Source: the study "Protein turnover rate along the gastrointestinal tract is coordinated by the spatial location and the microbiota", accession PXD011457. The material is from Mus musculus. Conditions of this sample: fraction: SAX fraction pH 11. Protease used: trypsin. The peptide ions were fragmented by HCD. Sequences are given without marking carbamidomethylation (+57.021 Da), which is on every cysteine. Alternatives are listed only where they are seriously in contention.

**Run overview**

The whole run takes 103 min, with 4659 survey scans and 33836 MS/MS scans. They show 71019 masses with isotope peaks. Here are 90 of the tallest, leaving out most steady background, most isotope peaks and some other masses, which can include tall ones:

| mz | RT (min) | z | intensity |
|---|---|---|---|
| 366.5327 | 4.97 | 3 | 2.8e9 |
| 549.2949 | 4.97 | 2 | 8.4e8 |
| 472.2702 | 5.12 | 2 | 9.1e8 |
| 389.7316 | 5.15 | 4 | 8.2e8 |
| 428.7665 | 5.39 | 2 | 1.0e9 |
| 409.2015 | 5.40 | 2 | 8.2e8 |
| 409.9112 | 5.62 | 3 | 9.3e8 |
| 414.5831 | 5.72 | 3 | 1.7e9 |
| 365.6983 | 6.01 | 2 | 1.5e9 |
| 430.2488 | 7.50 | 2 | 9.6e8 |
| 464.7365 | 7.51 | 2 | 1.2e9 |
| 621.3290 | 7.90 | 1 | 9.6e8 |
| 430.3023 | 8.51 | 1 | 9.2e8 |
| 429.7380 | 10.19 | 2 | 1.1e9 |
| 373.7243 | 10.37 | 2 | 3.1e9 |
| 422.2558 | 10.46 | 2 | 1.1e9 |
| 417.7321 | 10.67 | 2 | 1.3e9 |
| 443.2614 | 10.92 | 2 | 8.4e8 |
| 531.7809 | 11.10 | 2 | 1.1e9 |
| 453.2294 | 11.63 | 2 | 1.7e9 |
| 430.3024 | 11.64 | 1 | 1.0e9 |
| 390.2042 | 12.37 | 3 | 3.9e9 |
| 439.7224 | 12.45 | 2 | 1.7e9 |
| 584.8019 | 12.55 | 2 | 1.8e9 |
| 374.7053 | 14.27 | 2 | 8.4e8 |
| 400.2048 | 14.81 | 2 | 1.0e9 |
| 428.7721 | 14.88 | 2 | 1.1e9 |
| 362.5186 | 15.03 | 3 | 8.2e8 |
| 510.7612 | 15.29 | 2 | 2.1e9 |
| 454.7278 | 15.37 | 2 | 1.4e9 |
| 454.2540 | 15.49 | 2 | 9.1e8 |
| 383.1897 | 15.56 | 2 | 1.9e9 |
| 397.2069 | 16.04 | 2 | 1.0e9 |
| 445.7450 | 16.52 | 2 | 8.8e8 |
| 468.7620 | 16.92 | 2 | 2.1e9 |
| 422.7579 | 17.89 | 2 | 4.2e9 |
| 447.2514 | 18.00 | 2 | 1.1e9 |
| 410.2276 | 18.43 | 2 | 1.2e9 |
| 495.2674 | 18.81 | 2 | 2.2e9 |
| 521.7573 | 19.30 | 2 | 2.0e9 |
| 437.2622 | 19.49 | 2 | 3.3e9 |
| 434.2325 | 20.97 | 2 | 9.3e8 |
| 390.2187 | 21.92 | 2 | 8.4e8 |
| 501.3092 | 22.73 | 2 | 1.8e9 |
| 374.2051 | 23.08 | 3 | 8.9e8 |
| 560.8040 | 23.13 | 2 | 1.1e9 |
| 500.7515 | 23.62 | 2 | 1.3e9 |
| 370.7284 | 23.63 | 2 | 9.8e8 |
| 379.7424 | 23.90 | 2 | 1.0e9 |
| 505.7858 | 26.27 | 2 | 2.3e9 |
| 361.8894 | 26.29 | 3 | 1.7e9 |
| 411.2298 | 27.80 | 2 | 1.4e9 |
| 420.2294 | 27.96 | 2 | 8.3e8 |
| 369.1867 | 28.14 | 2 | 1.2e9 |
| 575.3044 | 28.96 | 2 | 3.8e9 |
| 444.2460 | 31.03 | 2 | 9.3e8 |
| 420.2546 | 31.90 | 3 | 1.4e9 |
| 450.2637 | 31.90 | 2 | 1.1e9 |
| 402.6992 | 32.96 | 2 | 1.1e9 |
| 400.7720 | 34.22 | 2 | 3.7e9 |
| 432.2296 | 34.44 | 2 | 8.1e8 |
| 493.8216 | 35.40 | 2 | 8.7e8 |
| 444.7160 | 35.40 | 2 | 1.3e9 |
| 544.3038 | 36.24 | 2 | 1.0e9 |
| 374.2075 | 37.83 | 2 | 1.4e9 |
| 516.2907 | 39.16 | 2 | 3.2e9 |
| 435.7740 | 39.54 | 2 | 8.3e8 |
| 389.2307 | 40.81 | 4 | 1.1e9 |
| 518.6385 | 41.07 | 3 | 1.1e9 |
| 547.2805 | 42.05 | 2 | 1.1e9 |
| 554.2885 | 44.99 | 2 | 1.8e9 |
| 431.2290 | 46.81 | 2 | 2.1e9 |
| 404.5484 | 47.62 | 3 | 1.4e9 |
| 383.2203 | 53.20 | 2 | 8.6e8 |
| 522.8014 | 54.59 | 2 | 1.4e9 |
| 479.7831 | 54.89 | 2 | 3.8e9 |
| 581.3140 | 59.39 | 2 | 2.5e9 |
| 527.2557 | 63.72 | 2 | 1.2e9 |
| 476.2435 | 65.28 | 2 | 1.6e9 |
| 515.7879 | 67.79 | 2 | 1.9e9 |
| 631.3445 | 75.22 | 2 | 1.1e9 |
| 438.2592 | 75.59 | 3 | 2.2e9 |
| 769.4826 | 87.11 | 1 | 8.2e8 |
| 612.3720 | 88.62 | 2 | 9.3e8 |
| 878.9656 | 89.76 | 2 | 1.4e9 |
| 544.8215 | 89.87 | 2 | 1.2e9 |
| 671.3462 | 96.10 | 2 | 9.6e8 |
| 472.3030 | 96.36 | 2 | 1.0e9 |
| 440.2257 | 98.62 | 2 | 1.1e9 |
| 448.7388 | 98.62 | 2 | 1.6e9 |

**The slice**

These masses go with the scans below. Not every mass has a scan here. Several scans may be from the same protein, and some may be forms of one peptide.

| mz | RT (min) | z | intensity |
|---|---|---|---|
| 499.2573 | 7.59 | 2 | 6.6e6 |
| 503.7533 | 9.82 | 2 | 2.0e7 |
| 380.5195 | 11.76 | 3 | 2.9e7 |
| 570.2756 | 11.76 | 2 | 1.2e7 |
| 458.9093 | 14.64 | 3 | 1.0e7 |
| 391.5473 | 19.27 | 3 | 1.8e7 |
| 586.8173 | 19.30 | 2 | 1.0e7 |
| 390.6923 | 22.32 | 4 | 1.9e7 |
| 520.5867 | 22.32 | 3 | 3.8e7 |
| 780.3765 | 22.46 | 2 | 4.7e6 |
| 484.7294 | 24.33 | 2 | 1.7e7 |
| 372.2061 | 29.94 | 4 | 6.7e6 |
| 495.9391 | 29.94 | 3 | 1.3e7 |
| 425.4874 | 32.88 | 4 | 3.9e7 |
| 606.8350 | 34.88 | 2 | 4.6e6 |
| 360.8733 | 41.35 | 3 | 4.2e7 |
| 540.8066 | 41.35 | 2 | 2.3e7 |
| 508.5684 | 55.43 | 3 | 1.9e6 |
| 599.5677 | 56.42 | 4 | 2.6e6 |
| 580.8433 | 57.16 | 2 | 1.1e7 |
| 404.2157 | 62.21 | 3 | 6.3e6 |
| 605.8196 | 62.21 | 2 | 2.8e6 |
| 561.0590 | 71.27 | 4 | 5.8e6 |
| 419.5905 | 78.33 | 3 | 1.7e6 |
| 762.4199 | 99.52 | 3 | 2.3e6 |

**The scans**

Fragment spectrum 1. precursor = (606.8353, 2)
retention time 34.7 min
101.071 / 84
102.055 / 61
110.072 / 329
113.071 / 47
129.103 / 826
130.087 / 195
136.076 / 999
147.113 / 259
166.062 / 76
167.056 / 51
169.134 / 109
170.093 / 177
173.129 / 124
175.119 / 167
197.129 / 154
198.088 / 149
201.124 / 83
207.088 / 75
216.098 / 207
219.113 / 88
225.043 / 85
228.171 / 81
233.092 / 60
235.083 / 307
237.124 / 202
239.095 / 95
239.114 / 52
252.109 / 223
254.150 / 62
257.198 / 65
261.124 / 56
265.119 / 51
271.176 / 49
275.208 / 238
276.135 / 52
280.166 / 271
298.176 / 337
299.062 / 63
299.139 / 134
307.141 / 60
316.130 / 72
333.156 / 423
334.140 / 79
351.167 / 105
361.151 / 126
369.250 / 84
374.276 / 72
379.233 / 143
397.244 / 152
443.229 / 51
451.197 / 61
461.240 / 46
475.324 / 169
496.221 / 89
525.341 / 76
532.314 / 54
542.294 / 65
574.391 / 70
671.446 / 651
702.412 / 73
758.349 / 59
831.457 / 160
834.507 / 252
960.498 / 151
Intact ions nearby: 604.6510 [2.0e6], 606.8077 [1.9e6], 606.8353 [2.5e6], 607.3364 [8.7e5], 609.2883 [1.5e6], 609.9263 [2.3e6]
Peak labels: immonium Y = 136.076, y1-H2O = 129.103, y6 = 671.446, internal-PVT = 298.176, internal-PVT-H2O = 280.166, y1 = 147.113, y7 = 834.507, y2 = 275.208, b3 = 216.098, y1-NH3 = 130.087, y4 = 475.324, internal-PVTV = 397.244, b3-H2O = 198.088, b4-H2O = 361.151, internal-PVTVK = 525.341, y3 = 374.276, y5 = 574.391, y2-H2O = 257.198, internal-YPVT = 461.240
Peptide: GGTYYPVTVKK [very strong]

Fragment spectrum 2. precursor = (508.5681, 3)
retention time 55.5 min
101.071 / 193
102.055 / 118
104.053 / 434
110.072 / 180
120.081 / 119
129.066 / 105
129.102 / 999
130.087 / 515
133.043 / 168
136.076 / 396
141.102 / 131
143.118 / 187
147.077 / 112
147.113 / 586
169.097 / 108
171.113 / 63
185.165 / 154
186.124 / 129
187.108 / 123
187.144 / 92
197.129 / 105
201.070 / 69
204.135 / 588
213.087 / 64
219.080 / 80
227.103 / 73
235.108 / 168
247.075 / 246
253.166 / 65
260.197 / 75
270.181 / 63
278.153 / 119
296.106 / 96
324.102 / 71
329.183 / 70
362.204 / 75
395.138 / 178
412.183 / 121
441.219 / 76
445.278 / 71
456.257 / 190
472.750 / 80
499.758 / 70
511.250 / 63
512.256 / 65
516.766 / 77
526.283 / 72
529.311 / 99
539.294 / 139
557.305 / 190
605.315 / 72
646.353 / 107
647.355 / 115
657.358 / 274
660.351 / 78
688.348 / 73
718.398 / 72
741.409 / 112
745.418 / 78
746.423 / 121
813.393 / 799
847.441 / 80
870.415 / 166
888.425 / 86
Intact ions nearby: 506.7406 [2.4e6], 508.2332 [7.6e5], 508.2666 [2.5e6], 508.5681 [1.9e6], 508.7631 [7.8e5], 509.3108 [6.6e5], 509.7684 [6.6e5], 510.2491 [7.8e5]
Peak labels: y1-H2O = 129.102, y1 = 147.113, y1-NH3 = 130.087, immonium M = 104.053, immonium Y = 136.076, b5 = 557.305, b4 = 456.257, internal-CYA = 395.138, immonium C(cam) = 133.043, b5-H2O = 539.294, y2 = 278.153, immonium E = 102.055, a5 = 529.311, a6 = 660.351, y3 = 441.219, b6 = 688.348, y4 = 512.256
Peptide: RVAETMCYAYMK picked at isotope +1 [very strong]

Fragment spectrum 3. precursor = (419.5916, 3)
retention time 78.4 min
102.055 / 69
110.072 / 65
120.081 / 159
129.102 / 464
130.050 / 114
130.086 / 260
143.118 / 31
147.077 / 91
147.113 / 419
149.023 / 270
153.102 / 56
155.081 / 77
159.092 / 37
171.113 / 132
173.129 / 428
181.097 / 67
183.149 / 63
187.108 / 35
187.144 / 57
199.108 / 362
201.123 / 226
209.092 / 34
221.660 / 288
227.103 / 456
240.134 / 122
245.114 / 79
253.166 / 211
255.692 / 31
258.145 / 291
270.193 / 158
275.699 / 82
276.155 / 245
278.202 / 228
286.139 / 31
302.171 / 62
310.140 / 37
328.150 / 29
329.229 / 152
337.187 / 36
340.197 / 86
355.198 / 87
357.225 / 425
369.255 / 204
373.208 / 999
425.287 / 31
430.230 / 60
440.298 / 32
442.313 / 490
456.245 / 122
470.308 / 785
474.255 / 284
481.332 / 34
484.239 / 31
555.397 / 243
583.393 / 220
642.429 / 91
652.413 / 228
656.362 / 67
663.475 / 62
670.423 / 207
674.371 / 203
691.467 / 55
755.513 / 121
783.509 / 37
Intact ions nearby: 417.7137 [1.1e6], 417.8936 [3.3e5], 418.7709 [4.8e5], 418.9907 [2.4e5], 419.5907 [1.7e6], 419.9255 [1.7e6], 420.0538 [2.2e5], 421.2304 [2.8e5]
Peak labels: y3 = 373.208, b4 = 470.308, a4 = 442.313, y1-H2O = 129.102, internal-PE = 227.103, internal-SL-CO = 173.129, b3 = 357.225, y1 = 147.113, internal-TP = 199.108, y2-H2O = 258.145, y4 = 474.255, y1-NH3 = 130.086, y2 = 276.155, a5 = 555.397, b6-H2O = 652.413, internal-SL = 201.123, b5 = 583.393, b2-NH3 = 253.166, b6 = 670.423, y6 = 674.371, b2 = 270.193, a3 = 329.229, internal-TP-CO = 171.113, y4-H2O = 456.245, a7 = 755.513, a6 = 642.429, y3-H2O = 355.198, b3-NH3 = 340.197, immonium E = 102.055, internal-TP-H2O = 181.097, y6-H2O = 656.362, internal-SLT = 302.171, internal-TPE-H2O = 310.140, b7 = 783.509, y3++ = 187.108, internal-PE-H2O = 209.092, internal-TPE = 328.150
Peptide: LRSLLSLTPEK [very strong]

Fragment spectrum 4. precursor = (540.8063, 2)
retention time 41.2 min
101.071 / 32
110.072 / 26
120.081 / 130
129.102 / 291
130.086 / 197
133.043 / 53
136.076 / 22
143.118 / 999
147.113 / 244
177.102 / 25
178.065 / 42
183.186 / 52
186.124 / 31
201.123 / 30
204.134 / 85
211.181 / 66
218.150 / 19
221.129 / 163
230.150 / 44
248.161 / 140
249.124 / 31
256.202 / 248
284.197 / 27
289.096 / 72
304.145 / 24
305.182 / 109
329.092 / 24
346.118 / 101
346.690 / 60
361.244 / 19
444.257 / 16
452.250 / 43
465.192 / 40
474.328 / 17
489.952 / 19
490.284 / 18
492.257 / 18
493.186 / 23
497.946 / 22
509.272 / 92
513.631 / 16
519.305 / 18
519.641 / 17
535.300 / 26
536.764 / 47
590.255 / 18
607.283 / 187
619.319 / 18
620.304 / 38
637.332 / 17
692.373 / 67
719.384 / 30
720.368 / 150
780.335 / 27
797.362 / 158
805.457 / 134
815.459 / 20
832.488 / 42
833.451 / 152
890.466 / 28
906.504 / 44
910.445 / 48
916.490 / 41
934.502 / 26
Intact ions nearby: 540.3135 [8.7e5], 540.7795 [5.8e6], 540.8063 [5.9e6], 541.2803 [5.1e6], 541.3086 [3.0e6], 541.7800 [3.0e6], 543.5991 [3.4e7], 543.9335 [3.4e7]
Peak labels: y1-H2O = 129.102, y1 = 147.113, y1-NH3 = 130.086, b5 = 607.283, a2 = 221.129, b7 = 833.451, b6 = 720.368, y2 = 248.161, a7 = 805.457, immonium F = 120.081, a6 = 692.373, y2-H2O = 230.150, a8 = 906.504, y7 = 832.488, b8-H2O = 916.490, b2 = 249.124, b8 = 934.502, b5++ = 304.145, y7-NH3 = 815.459, y3 = 361.244, y8++ = 490.284, b5-NH3 = 590.255, b4 = 492.257, y4 = 474.328
Peptide: TFSRDILTK [very strong]

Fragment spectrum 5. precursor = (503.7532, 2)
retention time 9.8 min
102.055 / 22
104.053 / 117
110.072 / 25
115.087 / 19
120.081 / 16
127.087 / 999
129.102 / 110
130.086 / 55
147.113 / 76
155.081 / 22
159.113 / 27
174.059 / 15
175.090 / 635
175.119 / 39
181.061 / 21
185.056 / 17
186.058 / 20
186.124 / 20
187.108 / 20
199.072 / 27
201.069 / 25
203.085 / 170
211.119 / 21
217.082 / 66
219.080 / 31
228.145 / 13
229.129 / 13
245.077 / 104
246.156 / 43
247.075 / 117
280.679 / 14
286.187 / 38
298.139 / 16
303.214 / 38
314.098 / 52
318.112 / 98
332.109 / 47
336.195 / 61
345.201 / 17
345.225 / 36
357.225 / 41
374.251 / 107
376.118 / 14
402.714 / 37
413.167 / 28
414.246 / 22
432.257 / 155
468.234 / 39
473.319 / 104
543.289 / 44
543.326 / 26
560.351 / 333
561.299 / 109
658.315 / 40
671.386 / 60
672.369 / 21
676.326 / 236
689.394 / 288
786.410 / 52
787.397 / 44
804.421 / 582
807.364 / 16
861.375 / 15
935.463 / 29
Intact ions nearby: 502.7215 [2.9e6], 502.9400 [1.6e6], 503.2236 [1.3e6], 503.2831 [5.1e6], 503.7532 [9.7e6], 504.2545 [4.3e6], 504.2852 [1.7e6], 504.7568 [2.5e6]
Peak labels: a2 = 175.090, y7 = 804.421, y5 = 560.351, y6 = 689.394, b2 = 203.085, internal-MD = 247.075, immonium M = 104.053, y1-H2O = 129.102, y3 = 374.251, internal-DE = 245.077, y4 = 473.319, b3 = 318.112, y1 = 147.113, internal-ES = 217.082, y6-H2O++ = 336.195, y6-H2O = 671.386, y1-NH3 = 130.086, y7-H2O = 786.410, internal-DES-H2O = 314.098, internal-DES = 332.109, y7-NH3 = 787.397, y3-NH3 = 357.225, y8++ = 468.234, y2-NH3 = 286.187, y2 = 303.214, y7++ = 402.714, internal-MD-CO = 219.080, y8 = 935.463, internal-ES-H2O = 199.072, internal-SV-CO = 159.113, y5-NH3 = 543.326, internal-SVAR = 414.246, immonium E = 102.055, y6-NH3 = 672.369, internal-SV = 187.108, y6++ = 345.201, internal-MDE = 376.118, y5++ = 280.679, internal-AR = 228.145
Peptide: AMDESVARK [very strong]

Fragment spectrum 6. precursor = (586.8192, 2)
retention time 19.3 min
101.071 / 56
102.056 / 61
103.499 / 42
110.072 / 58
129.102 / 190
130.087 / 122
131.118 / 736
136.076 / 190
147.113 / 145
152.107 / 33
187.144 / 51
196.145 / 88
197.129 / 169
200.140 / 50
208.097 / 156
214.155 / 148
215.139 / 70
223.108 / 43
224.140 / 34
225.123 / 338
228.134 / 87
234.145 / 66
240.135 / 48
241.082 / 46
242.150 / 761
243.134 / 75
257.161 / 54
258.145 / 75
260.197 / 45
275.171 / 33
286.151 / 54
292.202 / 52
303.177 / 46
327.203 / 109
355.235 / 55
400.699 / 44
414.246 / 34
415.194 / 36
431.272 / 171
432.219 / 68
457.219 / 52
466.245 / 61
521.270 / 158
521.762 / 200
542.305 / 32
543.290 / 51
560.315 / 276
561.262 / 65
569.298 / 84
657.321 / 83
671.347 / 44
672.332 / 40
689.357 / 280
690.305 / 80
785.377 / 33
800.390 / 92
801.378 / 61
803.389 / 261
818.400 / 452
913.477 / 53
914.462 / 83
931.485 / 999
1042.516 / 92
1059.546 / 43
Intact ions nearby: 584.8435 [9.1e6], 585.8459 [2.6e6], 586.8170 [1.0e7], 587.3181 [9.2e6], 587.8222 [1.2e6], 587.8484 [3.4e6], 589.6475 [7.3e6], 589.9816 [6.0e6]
Peak labels: y7 = 931.485, b2 = 242.150, y6 = 818.400, b2-NH3 = 225.123, y5 = 689.357, y4 = 560.315, y8-NH3++ = 521.762, y1-H2O = 129.102, y3 = 431.272, y8-H2O++ = 521.270, a2 = 214.155, y1 = 147.113, y1-NH3 = 130.087, y8-NH3 = 1042.516, y6-H2O = 800.390, y7-NH3 = 914.462, internal-LE = 243.134, y2-NH3 = 258.145, internal-LE-CO = 215.139, immonium E = 102.056, y6-NH3 = 801.378, y7++ = 466.245, immonium Q = 101.071, b3 = 355.235, y2-H2O = 257.161, internal-ER = 286.151, y7-H2O = 913.477, y4-NH3 = 543.290, y6-H2O++ = 400.699, y5-H2O = 671.347, y8 = 1059.546, y5-NH3 = 672.332, internal-EER = 415.194, y3-NH3 = 414.246, b2-H2O = 224.140, y2 = 275.171, y4-H2O = 542.305
Peptide: LQLEEERQK [very strong]

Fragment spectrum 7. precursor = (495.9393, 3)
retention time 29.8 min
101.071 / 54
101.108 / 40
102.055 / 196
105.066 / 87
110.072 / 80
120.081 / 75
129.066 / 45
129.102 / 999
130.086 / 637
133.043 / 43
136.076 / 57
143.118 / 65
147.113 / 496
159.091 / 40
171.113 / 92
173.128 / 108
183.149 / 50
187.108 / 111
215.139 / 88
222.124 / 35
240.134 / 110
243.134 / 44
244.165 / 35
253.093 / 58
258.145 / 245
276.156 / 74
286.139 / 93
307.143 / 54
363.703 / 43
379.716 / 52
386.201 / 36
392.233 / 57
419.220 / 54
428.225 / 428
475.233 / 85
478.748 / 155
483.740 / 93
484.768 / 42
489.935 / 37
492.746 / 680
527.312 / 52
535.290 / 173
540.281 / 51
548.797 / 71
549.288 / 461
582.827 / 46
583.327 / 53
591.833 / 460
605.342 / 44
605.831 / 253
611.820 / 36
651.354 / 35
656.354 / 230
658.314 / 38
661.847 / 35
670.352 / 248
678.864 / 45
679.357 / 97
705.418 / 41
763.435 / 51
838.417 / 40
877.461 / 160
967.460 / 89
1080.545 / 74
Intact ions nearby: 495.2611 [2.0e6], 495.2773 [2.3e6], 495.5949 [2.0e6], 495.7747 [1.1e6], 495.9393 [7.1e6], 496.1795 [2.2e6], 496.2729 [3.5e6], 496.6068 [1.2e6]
Peak labels: y1-H2O = 129.102, b8++ = 492.746, y1-NH3 = 130.086, y1 = 147.113, b9++ = 549.288, b7++ = 428.225, b10++ = 605.831, b11++ = 670.352, y2-H2O = 258.145, a1 = 102.055, b8-H2O++ = 483.740, internal-GL = 171.113, b8-NH3 = 967.460, internal-EL-CO = 215.139, y2 = 276.156, b9-NH3 = 1080.545, internal-GL-CO = 143.118, b7-H2O++ = 419.220, immonium Q = 101.071, b9-H2O++ = 540.281, internal-EL = 243.134, b7-NH3 = 838.417, immonium K = 101.108, precursor-H2O+++ = 489.935
Peptide: EGLRQRDELIEK [strong]

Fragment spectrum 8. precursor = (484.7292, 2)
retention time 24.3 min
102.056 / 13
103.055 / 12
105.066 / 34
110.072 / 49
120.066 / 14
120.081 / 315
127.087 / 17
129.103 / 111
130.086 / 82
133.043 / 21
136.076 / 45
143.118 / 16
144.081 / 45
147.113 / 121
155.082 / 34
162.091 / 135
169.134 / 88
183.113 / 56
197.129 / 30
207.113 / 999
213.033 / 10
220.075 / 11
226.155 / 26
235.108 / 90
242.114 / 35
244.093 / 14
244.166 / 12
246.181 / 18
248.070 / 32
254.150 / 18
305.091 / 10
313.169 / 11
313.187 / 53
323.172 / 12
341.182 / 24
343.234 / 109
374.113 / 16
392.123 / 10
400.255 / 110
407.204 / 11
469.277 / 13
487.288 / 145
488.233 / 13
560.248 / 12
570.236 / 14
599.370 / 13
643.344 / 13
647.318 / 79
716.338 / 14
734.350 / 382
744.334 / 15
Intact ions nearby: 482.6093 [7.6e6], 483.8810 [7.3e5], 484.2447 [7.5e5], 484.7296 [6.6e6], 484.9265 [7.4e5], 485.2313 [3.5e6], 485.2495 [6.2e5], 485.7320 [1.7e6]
Peak labels: a2 = 207.113, y7 = 734.350, immonium F = 120.081, y5 = 487.288, y1 = 147.113, y1-H2O = 129.103, y4 = 400.255, y3 = 343.234, b2 = 235.108, internal-PV-CO = 169.134, y1-NH3 = 130.086, y6 = 647.318, internal-SGP = 242.114, internal-GP = 155.082, internal-SC = 248.070, internal-PV = 197.129, internal-SGPV = 341.182, immonium C(cam) = 133.043, internal-GPV = 254.150, y2 = 246.181, internal-GP-CO = 127.087, y7-H2O = 716.338, y5-H2O = 469.277, internal-SC-CO = 220.075, internal-SCSG = 392.123, internal-CSG = 305.091
Peptide: SFSCSGPVK [very strong]

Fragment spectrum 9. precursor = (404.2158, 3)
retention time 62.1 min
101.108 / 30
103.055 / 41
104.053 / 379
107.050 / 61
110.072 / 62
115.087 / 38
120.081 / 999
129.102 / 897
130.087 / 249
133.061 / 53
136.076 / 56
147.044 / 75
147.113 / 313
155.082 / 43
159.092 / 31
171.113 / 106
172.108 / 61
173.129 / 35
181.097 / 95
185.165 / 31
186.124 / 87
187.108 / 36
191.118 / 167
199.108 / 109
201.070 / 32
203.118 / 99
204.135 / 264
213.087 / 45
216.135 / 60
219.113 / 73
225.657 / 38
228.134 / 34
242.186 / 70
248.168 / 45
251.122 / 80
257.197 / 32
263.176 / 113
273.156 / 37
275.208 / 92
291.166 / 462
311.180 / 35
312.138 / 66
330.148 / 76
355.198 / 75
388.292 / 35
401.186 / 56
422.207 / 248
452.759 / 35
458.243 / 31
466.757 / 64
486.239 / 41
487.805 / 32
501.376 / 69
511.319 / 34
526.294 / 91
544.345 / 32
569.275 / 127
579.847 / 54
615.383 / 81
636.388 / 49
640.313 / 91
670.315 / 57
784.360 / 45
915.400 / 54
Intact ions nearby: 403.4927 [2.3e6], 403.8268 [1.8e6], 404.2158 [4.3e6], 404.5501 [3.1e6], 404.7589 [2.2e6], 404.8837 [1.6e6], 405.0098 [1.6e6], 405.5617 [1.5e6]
Peak labels: immonium F = 120.081, y1-H2O = 129.102, y3 = 291.166, immonium M = 104.053, y1 = 147.113, y2 = 204.135, y1-NH3 = 130.087, y4 = 422.207, internal-AF-CO = 191.118, y5 = 569.275, internal-PT = 199.108, internal-PT-CO = 171.113, internal-PT-H2O = 181.097, y6 = 640.313, y2-H2O = 186.124, internal-PTM = 330.148, internal-AF = 219.113, b2 = 242.186, internal-PTM-H2O = 312.138, internal-PTMA = 401.186, y3-H2O = 273.156, y2-NH3 = 187.108, internal-KPTM = 458.243, immonium K = 101.108
Peptide: LKPTMAFMSGK [very strong]

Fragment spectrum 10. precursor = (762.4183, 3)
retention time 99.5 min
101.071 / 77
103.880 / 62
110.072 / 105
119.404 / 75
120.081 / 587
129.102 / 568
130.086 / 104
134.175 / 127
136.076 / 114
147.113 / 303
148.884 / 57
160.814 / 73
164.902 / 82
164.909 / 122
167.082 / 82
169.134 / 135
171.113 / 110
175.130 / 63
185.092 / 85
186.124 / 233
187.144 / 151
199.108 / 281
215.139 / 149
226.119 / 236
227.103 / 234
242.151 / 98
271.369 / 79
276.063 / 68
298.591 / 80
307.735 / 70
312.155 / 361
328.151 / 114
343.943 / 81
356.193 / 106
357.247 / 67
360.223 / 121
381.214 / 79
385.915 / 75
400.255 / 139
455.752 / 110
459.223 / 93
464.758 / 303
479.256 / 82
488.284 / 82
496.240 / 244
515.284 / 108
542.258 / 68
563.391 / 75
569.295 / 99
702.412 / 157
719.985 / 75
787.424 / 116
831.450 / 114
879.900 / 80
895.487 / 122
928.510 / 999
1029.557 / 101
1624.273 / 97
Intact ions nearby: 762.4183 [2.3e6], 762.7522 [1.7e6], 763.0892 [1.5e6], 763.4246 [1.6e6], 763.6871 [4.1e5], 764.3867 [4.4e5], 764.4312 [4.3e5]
Peak labels: y8 = 928.510, immonium F = 120.081, y1-H2O = 129.102, internal-PVD = 312.155, y8++ = 464.758, y1 = 147.113, internal-TP = 199.108, internal-PSPVD = 496.240, internal-PE = 227.103, b2 = 186.124, y6 = 702.412, internal-LT-CO = 187.144, internal-LT = 215.139, b4 = 400.255, b9 = 895.487, y3 = 360.223, y7 = 831.450, internal-TPE = 328.151, internal-TP-CO = 171.113, y8-H2O++ = 455.752, y9++ = 515.284, internal-LQN = 356.193, y1-NH3 = 130.086, y9 = 1029.557, internal-PETLQ = 569.295, internal-LQ = 242.151, internal-PVDF = 459.223, internal-PS = 185.092, y4 = 488.284, internal-PS-H2O = 167.082, internal-PSPV = 381.214, immonium Q = 101.071
Peptide: GKLTPSPVDFTITPETLQNVK [very strong]

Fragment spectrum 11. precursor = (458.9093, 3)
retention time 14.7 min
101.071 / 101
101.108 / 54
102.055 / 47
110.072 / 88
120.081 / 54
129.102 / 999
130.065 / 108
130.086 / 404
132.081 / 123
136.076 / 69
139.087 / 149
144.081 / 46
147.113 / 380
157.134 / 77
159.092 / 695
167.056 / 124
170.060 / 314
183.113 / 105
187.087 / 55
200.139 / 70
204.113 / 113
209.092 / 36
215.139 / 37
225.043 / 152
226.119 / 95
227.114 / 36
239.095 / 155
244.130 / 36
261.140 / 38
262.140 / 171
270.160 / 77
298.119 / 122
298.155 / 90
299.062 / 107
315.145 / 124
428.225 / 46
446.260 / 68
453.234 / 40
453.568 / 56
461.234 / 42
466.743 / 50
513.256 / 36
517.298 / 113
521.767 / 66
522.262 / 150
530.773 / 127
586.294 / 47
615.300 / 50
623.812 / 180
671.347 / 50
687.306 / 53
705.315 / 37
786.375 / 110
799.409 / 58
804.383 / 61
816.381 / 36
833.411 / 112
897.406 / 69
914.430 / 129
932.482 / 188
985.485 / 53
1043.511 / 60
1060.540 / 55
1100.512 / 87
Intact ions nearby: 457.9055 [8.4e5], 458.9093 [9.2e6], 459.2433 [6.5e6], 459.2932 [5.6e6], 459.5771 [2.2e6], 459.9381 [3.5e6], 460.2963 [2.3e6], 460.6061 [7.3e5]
Peak labels: y1-H2O = 129.102, immonium W = 159.092, y1-NH3 = 130.086, y1 = 147.113, y8 = 932.482, y10++ = 623.812, y2 = 262.140, y9-NH3++ = 522.262, y9++ = 530.773, y7 = 833.411, immonium Q = 101.071, b2-NH3 = 298.155, y9-H2O++ = 521.767, y9-NH3 = 1043.511, precursor-NH3+++ M+1 = 453.568, y3-NH3++ = 187.087, y9 = 1060.540, a1 = 101.108, y8++ = 466.743, y10-NH3++ = 615.300, immonium E = 102.055, y4 = 461.234, precursor-NH3+++ = 453.234, y2-H2O = 244.130, y7-NH3 = 816.381
Peptide: KWQVSREAQDK [very strong]

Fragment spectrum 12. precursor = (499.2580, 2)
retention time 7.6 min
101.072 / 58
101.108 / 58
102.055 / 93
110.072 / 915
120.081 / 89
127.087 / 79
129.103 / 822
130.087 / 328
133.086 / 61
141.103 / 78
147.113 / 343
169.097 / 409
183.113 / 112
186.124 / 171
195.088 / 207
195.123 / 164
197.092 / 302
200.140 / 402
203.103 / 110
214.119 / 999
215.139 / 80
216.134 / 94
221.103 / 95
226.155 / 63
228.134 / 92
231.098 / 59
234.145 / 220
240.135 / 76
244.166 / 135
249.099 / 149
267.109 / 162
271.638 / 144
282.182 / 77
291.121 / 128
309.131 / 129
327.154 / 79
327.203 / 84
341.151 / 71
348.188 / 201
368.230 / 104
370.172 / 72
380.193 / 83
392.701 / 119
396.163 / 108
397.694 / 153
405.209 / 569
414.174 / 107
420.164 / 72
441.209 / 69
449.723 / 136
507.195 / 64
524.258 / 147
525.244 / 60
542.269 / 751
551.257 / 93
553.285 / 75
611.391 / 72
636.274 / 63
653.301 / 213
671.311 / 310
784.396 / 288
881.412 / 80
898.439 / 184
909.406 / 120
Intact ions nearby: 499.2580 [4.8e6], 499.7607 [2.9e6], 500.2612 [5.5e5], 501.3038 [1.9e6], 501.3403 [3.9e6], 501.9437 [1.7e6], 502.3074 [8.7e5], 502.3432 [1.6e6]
Peak labels: b2 = 214.119, immonium H = 110.072, y1-H2O = 129.103, y5 = 542.269, y4 = 405.209, internal-NL-CO = 200.140, y1 = 147.113, y1-NH3 = 130.087, y6 = 671.311, b2-NH3 = 197.092, y7 = 784.396, y2 = 234.145, y6-H2O = 653.301, internal-HG = 195.088, y3 = 348.188, y8 = 898.439, a2 = 186.124, internal-EH = 267.109, internal-EH-H2O = 249.099, y5-H2O = 524.258, y5++ = 271.638, y8++ = 449.723, internal-HGN = 309.131, y7++ = 392.701, internal-HGNS = 396.163, y2-H2O = 216.134, immonium E = 102.055, internal-NL = 228.134, b3 = 327.203, internal-LEH = 380.193, y8-NH3 = 881.412, y6-H2O++ = 327.154, y8-NH3++ = 441.209, y5-NH3 = 525.244, immonium K = 101.108
Peptide: VNLEHGNSK [very strong]

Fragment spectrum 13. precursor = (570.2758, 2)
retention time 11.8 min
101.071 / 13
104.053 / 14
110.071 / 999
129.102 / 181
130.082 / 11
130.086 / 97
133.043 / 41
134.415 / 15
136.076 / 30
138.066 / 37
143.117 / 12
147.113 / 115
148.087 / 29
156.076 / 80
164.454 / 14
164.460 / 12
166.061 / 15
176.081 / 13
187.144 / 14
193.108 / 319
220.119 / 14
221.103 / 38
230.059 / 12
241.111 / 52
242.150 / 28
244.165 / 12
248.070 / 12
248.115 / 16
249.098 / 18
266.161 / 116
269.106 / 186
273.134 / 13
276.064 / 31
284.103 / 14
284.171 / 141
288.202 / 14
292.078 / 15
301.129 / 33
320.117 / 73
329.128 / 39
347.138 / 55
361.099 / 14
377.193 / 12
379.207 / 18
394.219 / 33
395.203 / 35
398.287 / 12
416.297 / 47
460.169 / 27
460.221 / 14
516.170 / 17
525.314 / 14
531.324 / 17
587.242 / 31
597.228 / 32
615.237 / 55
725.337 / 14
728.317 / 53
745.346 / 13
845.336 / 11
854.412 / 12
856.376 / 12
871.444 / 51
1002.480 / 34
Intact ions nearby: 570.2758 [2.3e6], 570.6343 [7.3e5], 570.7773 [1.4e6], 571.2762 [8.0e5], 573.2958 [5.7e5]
Peak labels: immonium H = 110.071, b2 = 269.106, y1-H2O = 129.102, y2 = 284.171, y2-H2O = 266.161, y1 = 147.113, y1-NH3 = 130.086, internal-CSV = 347.138, b5 = 615.237, b6 = 728.317, a2 = 241.111, y7 = 871.444, immonium C(cam) = 133.043, internal-CSV-H2O = 329.128, y3-NH3 = 395.203, y8 = 1002.480, y3-H2O = 394.219, b5-H2O = 597.228, a5 = 587.242, internal-LQ = 242.150, internal-LQH = 379.207, b4 = 516.170, internal-MC = 292.078, internal-CSVL = 460.221, immonium M = 104.053, y4 = 525.314, immonium Q = 101.071, b7 = 856.376, y7-NH3 = 854.412, internal-CS-H2O = 230.059, internal-CS = 248.070
Peptide: HMCSVLQHK [very strong]

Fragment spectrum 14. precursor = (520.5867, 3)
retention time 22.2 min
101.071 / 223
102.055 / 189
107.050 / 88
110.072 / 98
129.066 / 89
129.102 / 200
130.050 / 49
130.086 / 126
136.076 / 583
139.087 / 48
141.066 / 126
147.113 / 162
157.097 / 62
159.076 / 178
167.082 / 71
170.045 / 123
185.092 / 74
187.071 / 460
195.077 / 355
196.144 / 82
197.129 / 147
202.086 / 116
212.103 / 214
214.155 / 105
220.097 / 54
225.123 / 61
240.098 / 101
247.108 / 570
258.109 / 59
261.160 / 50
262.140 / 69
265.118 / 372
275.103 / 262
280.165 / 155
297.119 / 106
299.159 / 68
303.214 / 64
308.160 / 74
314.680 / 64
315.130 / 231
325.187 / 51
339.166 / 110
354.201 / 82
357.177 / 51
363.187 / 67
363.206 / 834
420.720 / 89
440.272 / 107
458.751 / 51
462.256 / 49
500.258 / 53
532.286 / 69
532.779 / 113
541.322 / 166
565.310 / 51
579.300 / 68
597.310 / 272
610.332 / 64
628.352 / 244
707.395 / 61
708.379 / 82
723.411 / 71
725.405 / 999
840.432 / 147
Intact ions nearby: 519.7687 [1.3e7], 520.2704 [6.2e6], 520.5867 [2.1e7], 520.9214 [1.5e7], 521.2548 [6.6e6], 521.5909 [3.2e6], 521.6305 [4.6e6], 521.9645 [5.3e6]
Peak labels: y6 = 725.405, y6++ = 363.206, immonium Y = 136.076, internal-GE = 187.071, a2 = 265.118, b2-H2O = 275.103, y5 = 628.352, internal-GEQ = 315.130, immonium Q = 101.071, y1-H2O = 129.102, a1 = 102.055, internal-GE-CO = 159.076, y4 = 541.322, y1 = 147.113, y7 = 840.432, y1-NH3 = 130.086, y9-NH3++ = 532.779, y3 = 440.272, internal-GEQ-H2O = 297.119, internal-EQ-H2O = 240.098, immonium H = 110.072, y7++ = 420.720, y6-NH3 = 708.379, y6-H2O++ = 354.201, internal-PS = 185.092, internal-PS-H2O = 167.082, y9-H2O++ = 532.286, internal-PSTHR = 579.300, y2 = 303.214, y5++ = 314.680, internal-PS-CO = 157.097, y6-H2O = 707.395, internal-EQ = 258.109, internal-QID = 357.177
Peptide: EYGEQIDPSTHRK [very strong]

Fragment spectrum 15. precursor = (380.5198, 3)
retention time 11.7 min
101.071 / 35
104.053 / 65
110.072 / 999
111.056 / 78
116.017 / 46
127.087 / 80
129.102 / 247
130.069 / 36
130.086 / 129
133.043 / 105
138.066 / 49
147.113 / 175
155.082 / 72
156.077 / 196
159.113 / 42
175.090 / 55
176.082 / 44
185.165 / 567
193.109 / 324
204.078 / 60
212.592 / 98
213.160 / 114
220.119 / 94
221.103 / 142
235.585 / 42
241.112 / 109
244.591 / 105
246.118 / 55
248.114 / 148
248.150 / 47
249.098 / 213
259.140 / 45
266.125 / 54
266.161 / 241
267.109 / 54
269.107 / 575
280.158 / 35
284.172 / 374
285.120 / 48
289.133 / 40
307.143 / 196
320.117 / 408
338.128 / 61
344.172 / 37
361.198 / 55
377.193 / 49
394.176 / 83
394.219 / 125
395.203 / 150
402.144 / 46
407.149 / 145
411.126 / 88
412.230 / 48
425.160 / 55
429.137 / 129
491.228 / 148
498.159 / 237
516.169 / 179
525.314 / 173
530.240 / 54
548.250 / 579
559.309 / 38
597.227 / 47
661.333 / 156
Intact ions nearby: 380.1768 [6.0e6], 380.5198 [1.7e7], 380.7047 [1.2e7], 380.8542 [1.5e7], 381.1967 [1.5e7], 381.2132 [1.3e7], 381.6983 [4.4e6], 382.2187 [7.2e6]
Same neutral mass as scan 13, in a different charge state and at about the same time. Recurring here: that scan's b2, b4, y1, y2 and y4.
Peak labels: immonium H = 110.072, b2 = 269.107, y2 = 284.172, y1-H2O = 129.102, y2-H2O = 266.161, b4-H2O = 498.159, b4 = 516.169, y1 = 147.113, y4 = 525.314, y3-NH3 = 395.203, b3 = 429.137, y1-NH3 = 130.086, y3-H2O = 394.219, a2 = 241.112, immonium C(cam) = 133.043, b3-H2O = 411.126, immonium M = 104.053, y3 = 412.230, b5-H2O = 597.227, immonium Q = 101.071
Peptide: HMCSVLQHK [very strong]
Looks chimeric with: VLGPSCK/2 at m/z 380.70, with b2 = 213.160, y2 = 307.143, y3 = 394.176, y4 = 491.228, y5 = 548.250, y6 = 661.333

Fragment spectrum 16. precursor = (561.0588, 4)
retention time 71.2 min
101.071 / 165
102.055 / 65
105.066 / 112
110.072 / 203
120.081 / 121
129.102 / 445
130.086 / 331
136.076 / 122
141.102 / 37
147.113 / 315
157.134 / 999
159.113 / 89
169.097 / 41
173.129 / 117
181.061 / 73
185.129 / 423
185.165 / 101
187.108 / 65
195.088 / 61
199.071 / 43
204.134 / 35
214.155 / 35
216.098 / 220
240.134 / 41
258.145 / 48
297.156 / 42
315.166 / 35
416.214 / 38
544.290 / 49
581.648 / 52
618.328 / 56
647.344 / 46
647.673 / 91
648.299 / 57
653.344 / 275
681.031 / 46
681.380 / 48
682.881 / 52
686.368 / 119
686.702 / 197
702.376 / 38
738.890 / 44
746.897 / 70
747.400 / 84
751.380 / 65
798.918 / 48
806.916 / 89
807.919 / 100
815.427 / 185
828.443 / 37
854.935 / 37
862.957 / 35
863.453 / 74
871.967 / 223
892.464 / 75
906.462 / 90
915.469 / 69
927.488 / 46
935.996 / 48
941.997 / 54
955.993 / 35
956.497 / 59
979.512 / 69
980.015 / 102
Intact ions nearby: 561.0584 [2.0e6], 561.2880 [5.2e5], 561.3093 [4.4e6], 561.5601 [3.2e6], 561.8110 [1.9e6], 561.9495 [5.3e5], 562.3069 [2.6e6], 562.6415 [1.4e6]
Peak labels: a2 = 157.134, y1-H2O = 129.102, b2 = 185.129, y1-NH3 = 130.086, y1 = 147.113, y17+++ = 653.344, y15++ = 871.967, internal-SQ = 216.098, immonium H = 110.072, y18+++ M+1 = 686.702, y14++ = 815.427, immonium Q = 101.071, immonium Y = 136.076, y18+++ = 686.368, y17++ M+1 = 980.015, y14-NH3++ = 806.916, internal-VS-CO = 159.113, y13++ M+1 = 747.400, y15-NH3++ = 863.453, y13++ = 746.897, y17++ = 979.512, immonium E = 102.055, internal-VS = 187.108, y15+++ = 581.648, y16++ = 935.996, y2-H2O = 258.145, y16-NH3++ = 927.488, internal-VSQ-H2O = 297.156, internal-VS-H2O = 169.097, y15-H2O++ = 862.957, internal-VSQ = 315.166
Peptide: ALVSQLHERAQYVRLGGSEK [strong]

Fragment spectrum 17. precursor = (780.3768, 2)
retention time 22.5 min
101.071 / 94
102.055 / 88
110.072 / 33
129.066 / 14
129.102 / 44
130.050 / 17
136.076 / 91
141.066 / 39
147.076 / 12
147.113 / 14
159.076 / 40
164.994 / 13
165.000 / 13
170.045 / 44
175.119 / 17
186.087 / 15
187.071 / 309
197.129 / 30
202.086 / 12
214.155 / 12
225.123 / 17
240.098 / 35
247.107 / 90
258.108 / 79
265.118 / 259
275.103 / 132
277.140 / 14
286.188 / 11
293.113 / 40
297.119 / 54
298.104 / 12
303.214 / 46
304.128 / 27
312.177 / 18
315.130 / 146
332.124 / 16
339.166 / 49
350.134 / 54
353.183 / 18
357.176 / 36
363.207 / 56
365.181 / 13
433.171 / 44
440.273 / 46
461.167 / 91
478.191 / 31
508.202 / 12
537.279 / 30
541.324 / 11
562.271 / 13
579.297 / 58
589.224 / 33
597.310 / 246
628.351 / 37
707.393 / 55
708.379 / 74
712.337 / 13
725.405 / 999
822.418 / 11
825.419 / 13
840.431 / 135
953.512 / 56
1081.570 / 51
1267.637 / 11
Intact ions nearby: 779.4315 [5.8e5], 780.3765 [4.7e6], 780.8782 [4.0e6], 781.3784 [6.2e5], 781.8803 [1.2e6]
The same neutral mass as scan 14, at another charge and at about the same time. Recurring here: scan 14's y1, y2, y3, y4, y5, y6, y6++ and y7.
Peak labels: y6 = 725.405, internal-GE = 187.071, a2 = 265.118, internal-GEQ = 315.130, y7 = 840.431, b2-H2O = 275.103, immonium Q = 101.071, b4-H2O = 461.167, immonium Y = 136.076, a1 = 102.055, internal-EQ = 258.108, y6-NH3 = 708.379, internal-PSTHR = 579.297, y8 = 953.512, y6++ = 363.207, y6-H2O = 707.393, internal-GEQ-H2O = 297.119, b3 = 350.134, y9 = 1081.570, y2 = 303.214, y3 = 440.273, y1-H2O = 129.102, b2 = 293.113, internal-GE-CO = 159.076, y5 = 628.351, internal-QID = 357.176, internal-EQ-H2O = 240.098, immonium H = 110.072, b5-H2O = 589.224, internal-YGEQ = 478.191, b3-H2O = 332.124, y1 = 147.113, y4 = 541.324, y11 = 1267.637, y2-NH3 = 286.188, y7-H2O = 822.418
Peptide: EYGEQIDPSTHRK [very strong]

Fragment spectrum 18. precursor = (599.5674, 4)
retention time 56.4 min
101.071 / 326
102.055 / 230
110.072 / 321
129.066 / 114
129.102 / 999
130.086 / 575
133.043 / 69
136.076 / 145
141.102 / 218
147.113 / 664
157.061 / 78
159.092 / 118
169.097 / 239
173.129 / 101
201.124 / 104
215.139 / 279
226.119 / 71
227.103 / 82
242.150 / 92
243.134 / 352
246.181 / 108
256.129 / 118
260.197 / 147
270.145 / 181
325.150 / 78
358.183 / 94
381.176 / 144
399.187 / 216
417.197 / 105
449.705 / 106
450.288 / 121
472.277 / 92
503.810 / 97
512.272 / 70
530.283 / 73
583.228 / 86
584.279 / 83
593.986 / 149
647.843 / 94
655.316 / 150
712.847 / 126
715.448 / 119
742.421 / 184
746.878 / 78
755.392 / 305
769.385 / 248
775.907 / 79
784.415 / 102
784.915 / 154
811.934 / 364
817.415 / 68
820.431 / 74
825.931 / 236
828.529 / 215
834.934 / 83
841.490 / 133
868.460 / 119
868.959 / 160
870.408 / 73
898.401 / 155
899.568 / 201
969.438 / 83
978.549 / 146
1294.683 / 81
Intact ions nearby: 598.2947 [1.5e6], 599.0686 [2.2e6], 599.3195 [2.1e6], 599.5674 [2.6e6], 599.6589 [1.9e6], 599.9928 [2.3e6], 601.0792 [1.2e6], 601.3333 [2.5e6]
Peak labels: y1-H2O = 129.102, y1 = 147.113, y1-NH3 = 130.086, b2 = 243.134, immonium Q = 101.071, immonium H = 110.072, b7 = 755.392, a2 = 215.139, immonium E = 102.055, b4-H2O = 399.187, y6 = 742.421, y16++ M+1 = 868.959, y14++ M+1 = 784.915, y8 = 978.549, y7 = 841.490, y16++ = 868.460, internal-PAS = 256.129, y2 = 246.181, b4 = 417.197, y14++ = 784.415, y11++ = 647.843, y4 = 472.277, y11 = 1294.683, y14-NH3++ = 775.907, b5 = 530.283, b5-H2O = 512.272, b16-H2O++ = 817.415
Peptide: IESSIQPASSVTNTHVNRPEVK picked at isotope +2 [very strong]

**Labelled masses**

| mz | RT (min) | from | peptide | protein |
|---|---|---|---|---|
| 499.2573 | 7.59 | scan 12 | VNLEHGNSK | Fam83b |
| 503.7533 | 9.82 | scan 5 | AMDESVARK | Rdh14 |
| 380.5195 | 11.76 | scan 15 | HMCSVLQHK | Lrrfip2 |
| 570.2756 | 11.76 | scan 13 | HMCSVLQHK | Lrrfip2 |
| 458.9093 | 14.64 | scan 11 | KWQVSREAQDK | Acat2 |
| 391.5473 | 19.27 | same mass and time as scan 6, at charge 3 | LQLEEERQK | Lrrfip2 |
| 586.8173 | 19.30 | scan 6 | LQLEEERQK | Lrrfip2 |
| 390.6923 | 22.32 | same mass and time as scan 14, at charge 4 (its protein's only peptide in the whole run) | EYGEQIDPSTHRK | Cnpy2 (rests on one peptide) |
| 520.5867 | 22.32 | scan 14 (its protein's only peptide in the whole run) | EYGEQIDPSTHRK | Cnpy2 (rests on one peptide) |
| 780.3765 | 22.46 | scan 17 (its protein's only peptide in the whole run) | EYGEQIDPSTHRK | Cnpy2 (rests on one peptide) |
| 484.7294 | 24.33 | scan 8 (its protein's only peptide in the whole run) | SFSCSGPVK | Tmem87b (rests on one peptide) |
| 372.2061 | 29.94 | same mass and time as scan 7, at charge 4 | EGLRQRDELIEK | Lrrfip2 |
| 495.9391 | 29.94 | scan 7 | EGLRQRDELIEK | Lrrfip2 |
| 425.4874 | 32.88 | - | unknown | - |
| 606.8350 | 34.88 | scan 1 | GGTYYPVTVKK | Mccc2 |
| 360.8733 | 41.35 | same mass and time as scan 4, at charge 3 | TFSRDILTK | Pcyox1 |
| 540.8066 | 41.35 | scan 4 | TFSRDILTK | Pcyox1 |
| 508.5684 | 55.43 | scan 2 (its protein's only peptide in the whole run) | RVAETMCYAYMK picked at isotope +1 | Uxs1 (rests on one peptide) |
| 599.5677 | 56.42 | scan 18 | IESSIQPASSVTNTHVNRPEVK picked at isotope +2 | Fam83b |
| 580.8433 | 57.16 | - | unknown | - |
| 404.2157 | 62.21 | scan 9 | LKPTMAFMSGK | Hsdl2 |
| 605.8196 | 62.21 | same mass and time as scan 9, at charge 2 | LKPTMAFMSGK | Hsdl2 |
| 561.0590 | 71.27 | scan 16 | ALVSQLHERAQYVRLGGSEK | Mccc2 |
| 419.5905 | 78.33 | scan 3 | LRSLLSLTPEK | Fam83b |
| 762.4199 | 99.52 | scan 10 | GKLTPSPVDFTITPETLQNVK | Vps26c |

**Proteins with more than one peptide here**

- Scans 1 and 16: 2 peptides of Methylcrotonoyl-CoA carboxylase beta chain, mitochondrial (Mccc2, Q3ULD5). These scans cover residues 51-70 and 142-152 of its 563 residues.
- Scans 3, 12 and 18: 3 peptides of Protein FAM83B (Fam83b, Q0VBM2). These scans cover residues 673-681, 775-785 and 944-965 of its 1012 residues.
- Scans 6, 7, 13 and 15: 3 peptides of Leucine-rich repeat flightless-interacting protein 2 (Lrrfip2, Q91WK0). These scans cover residues 192-200, 206-217 and 283-291 of its 415 residues.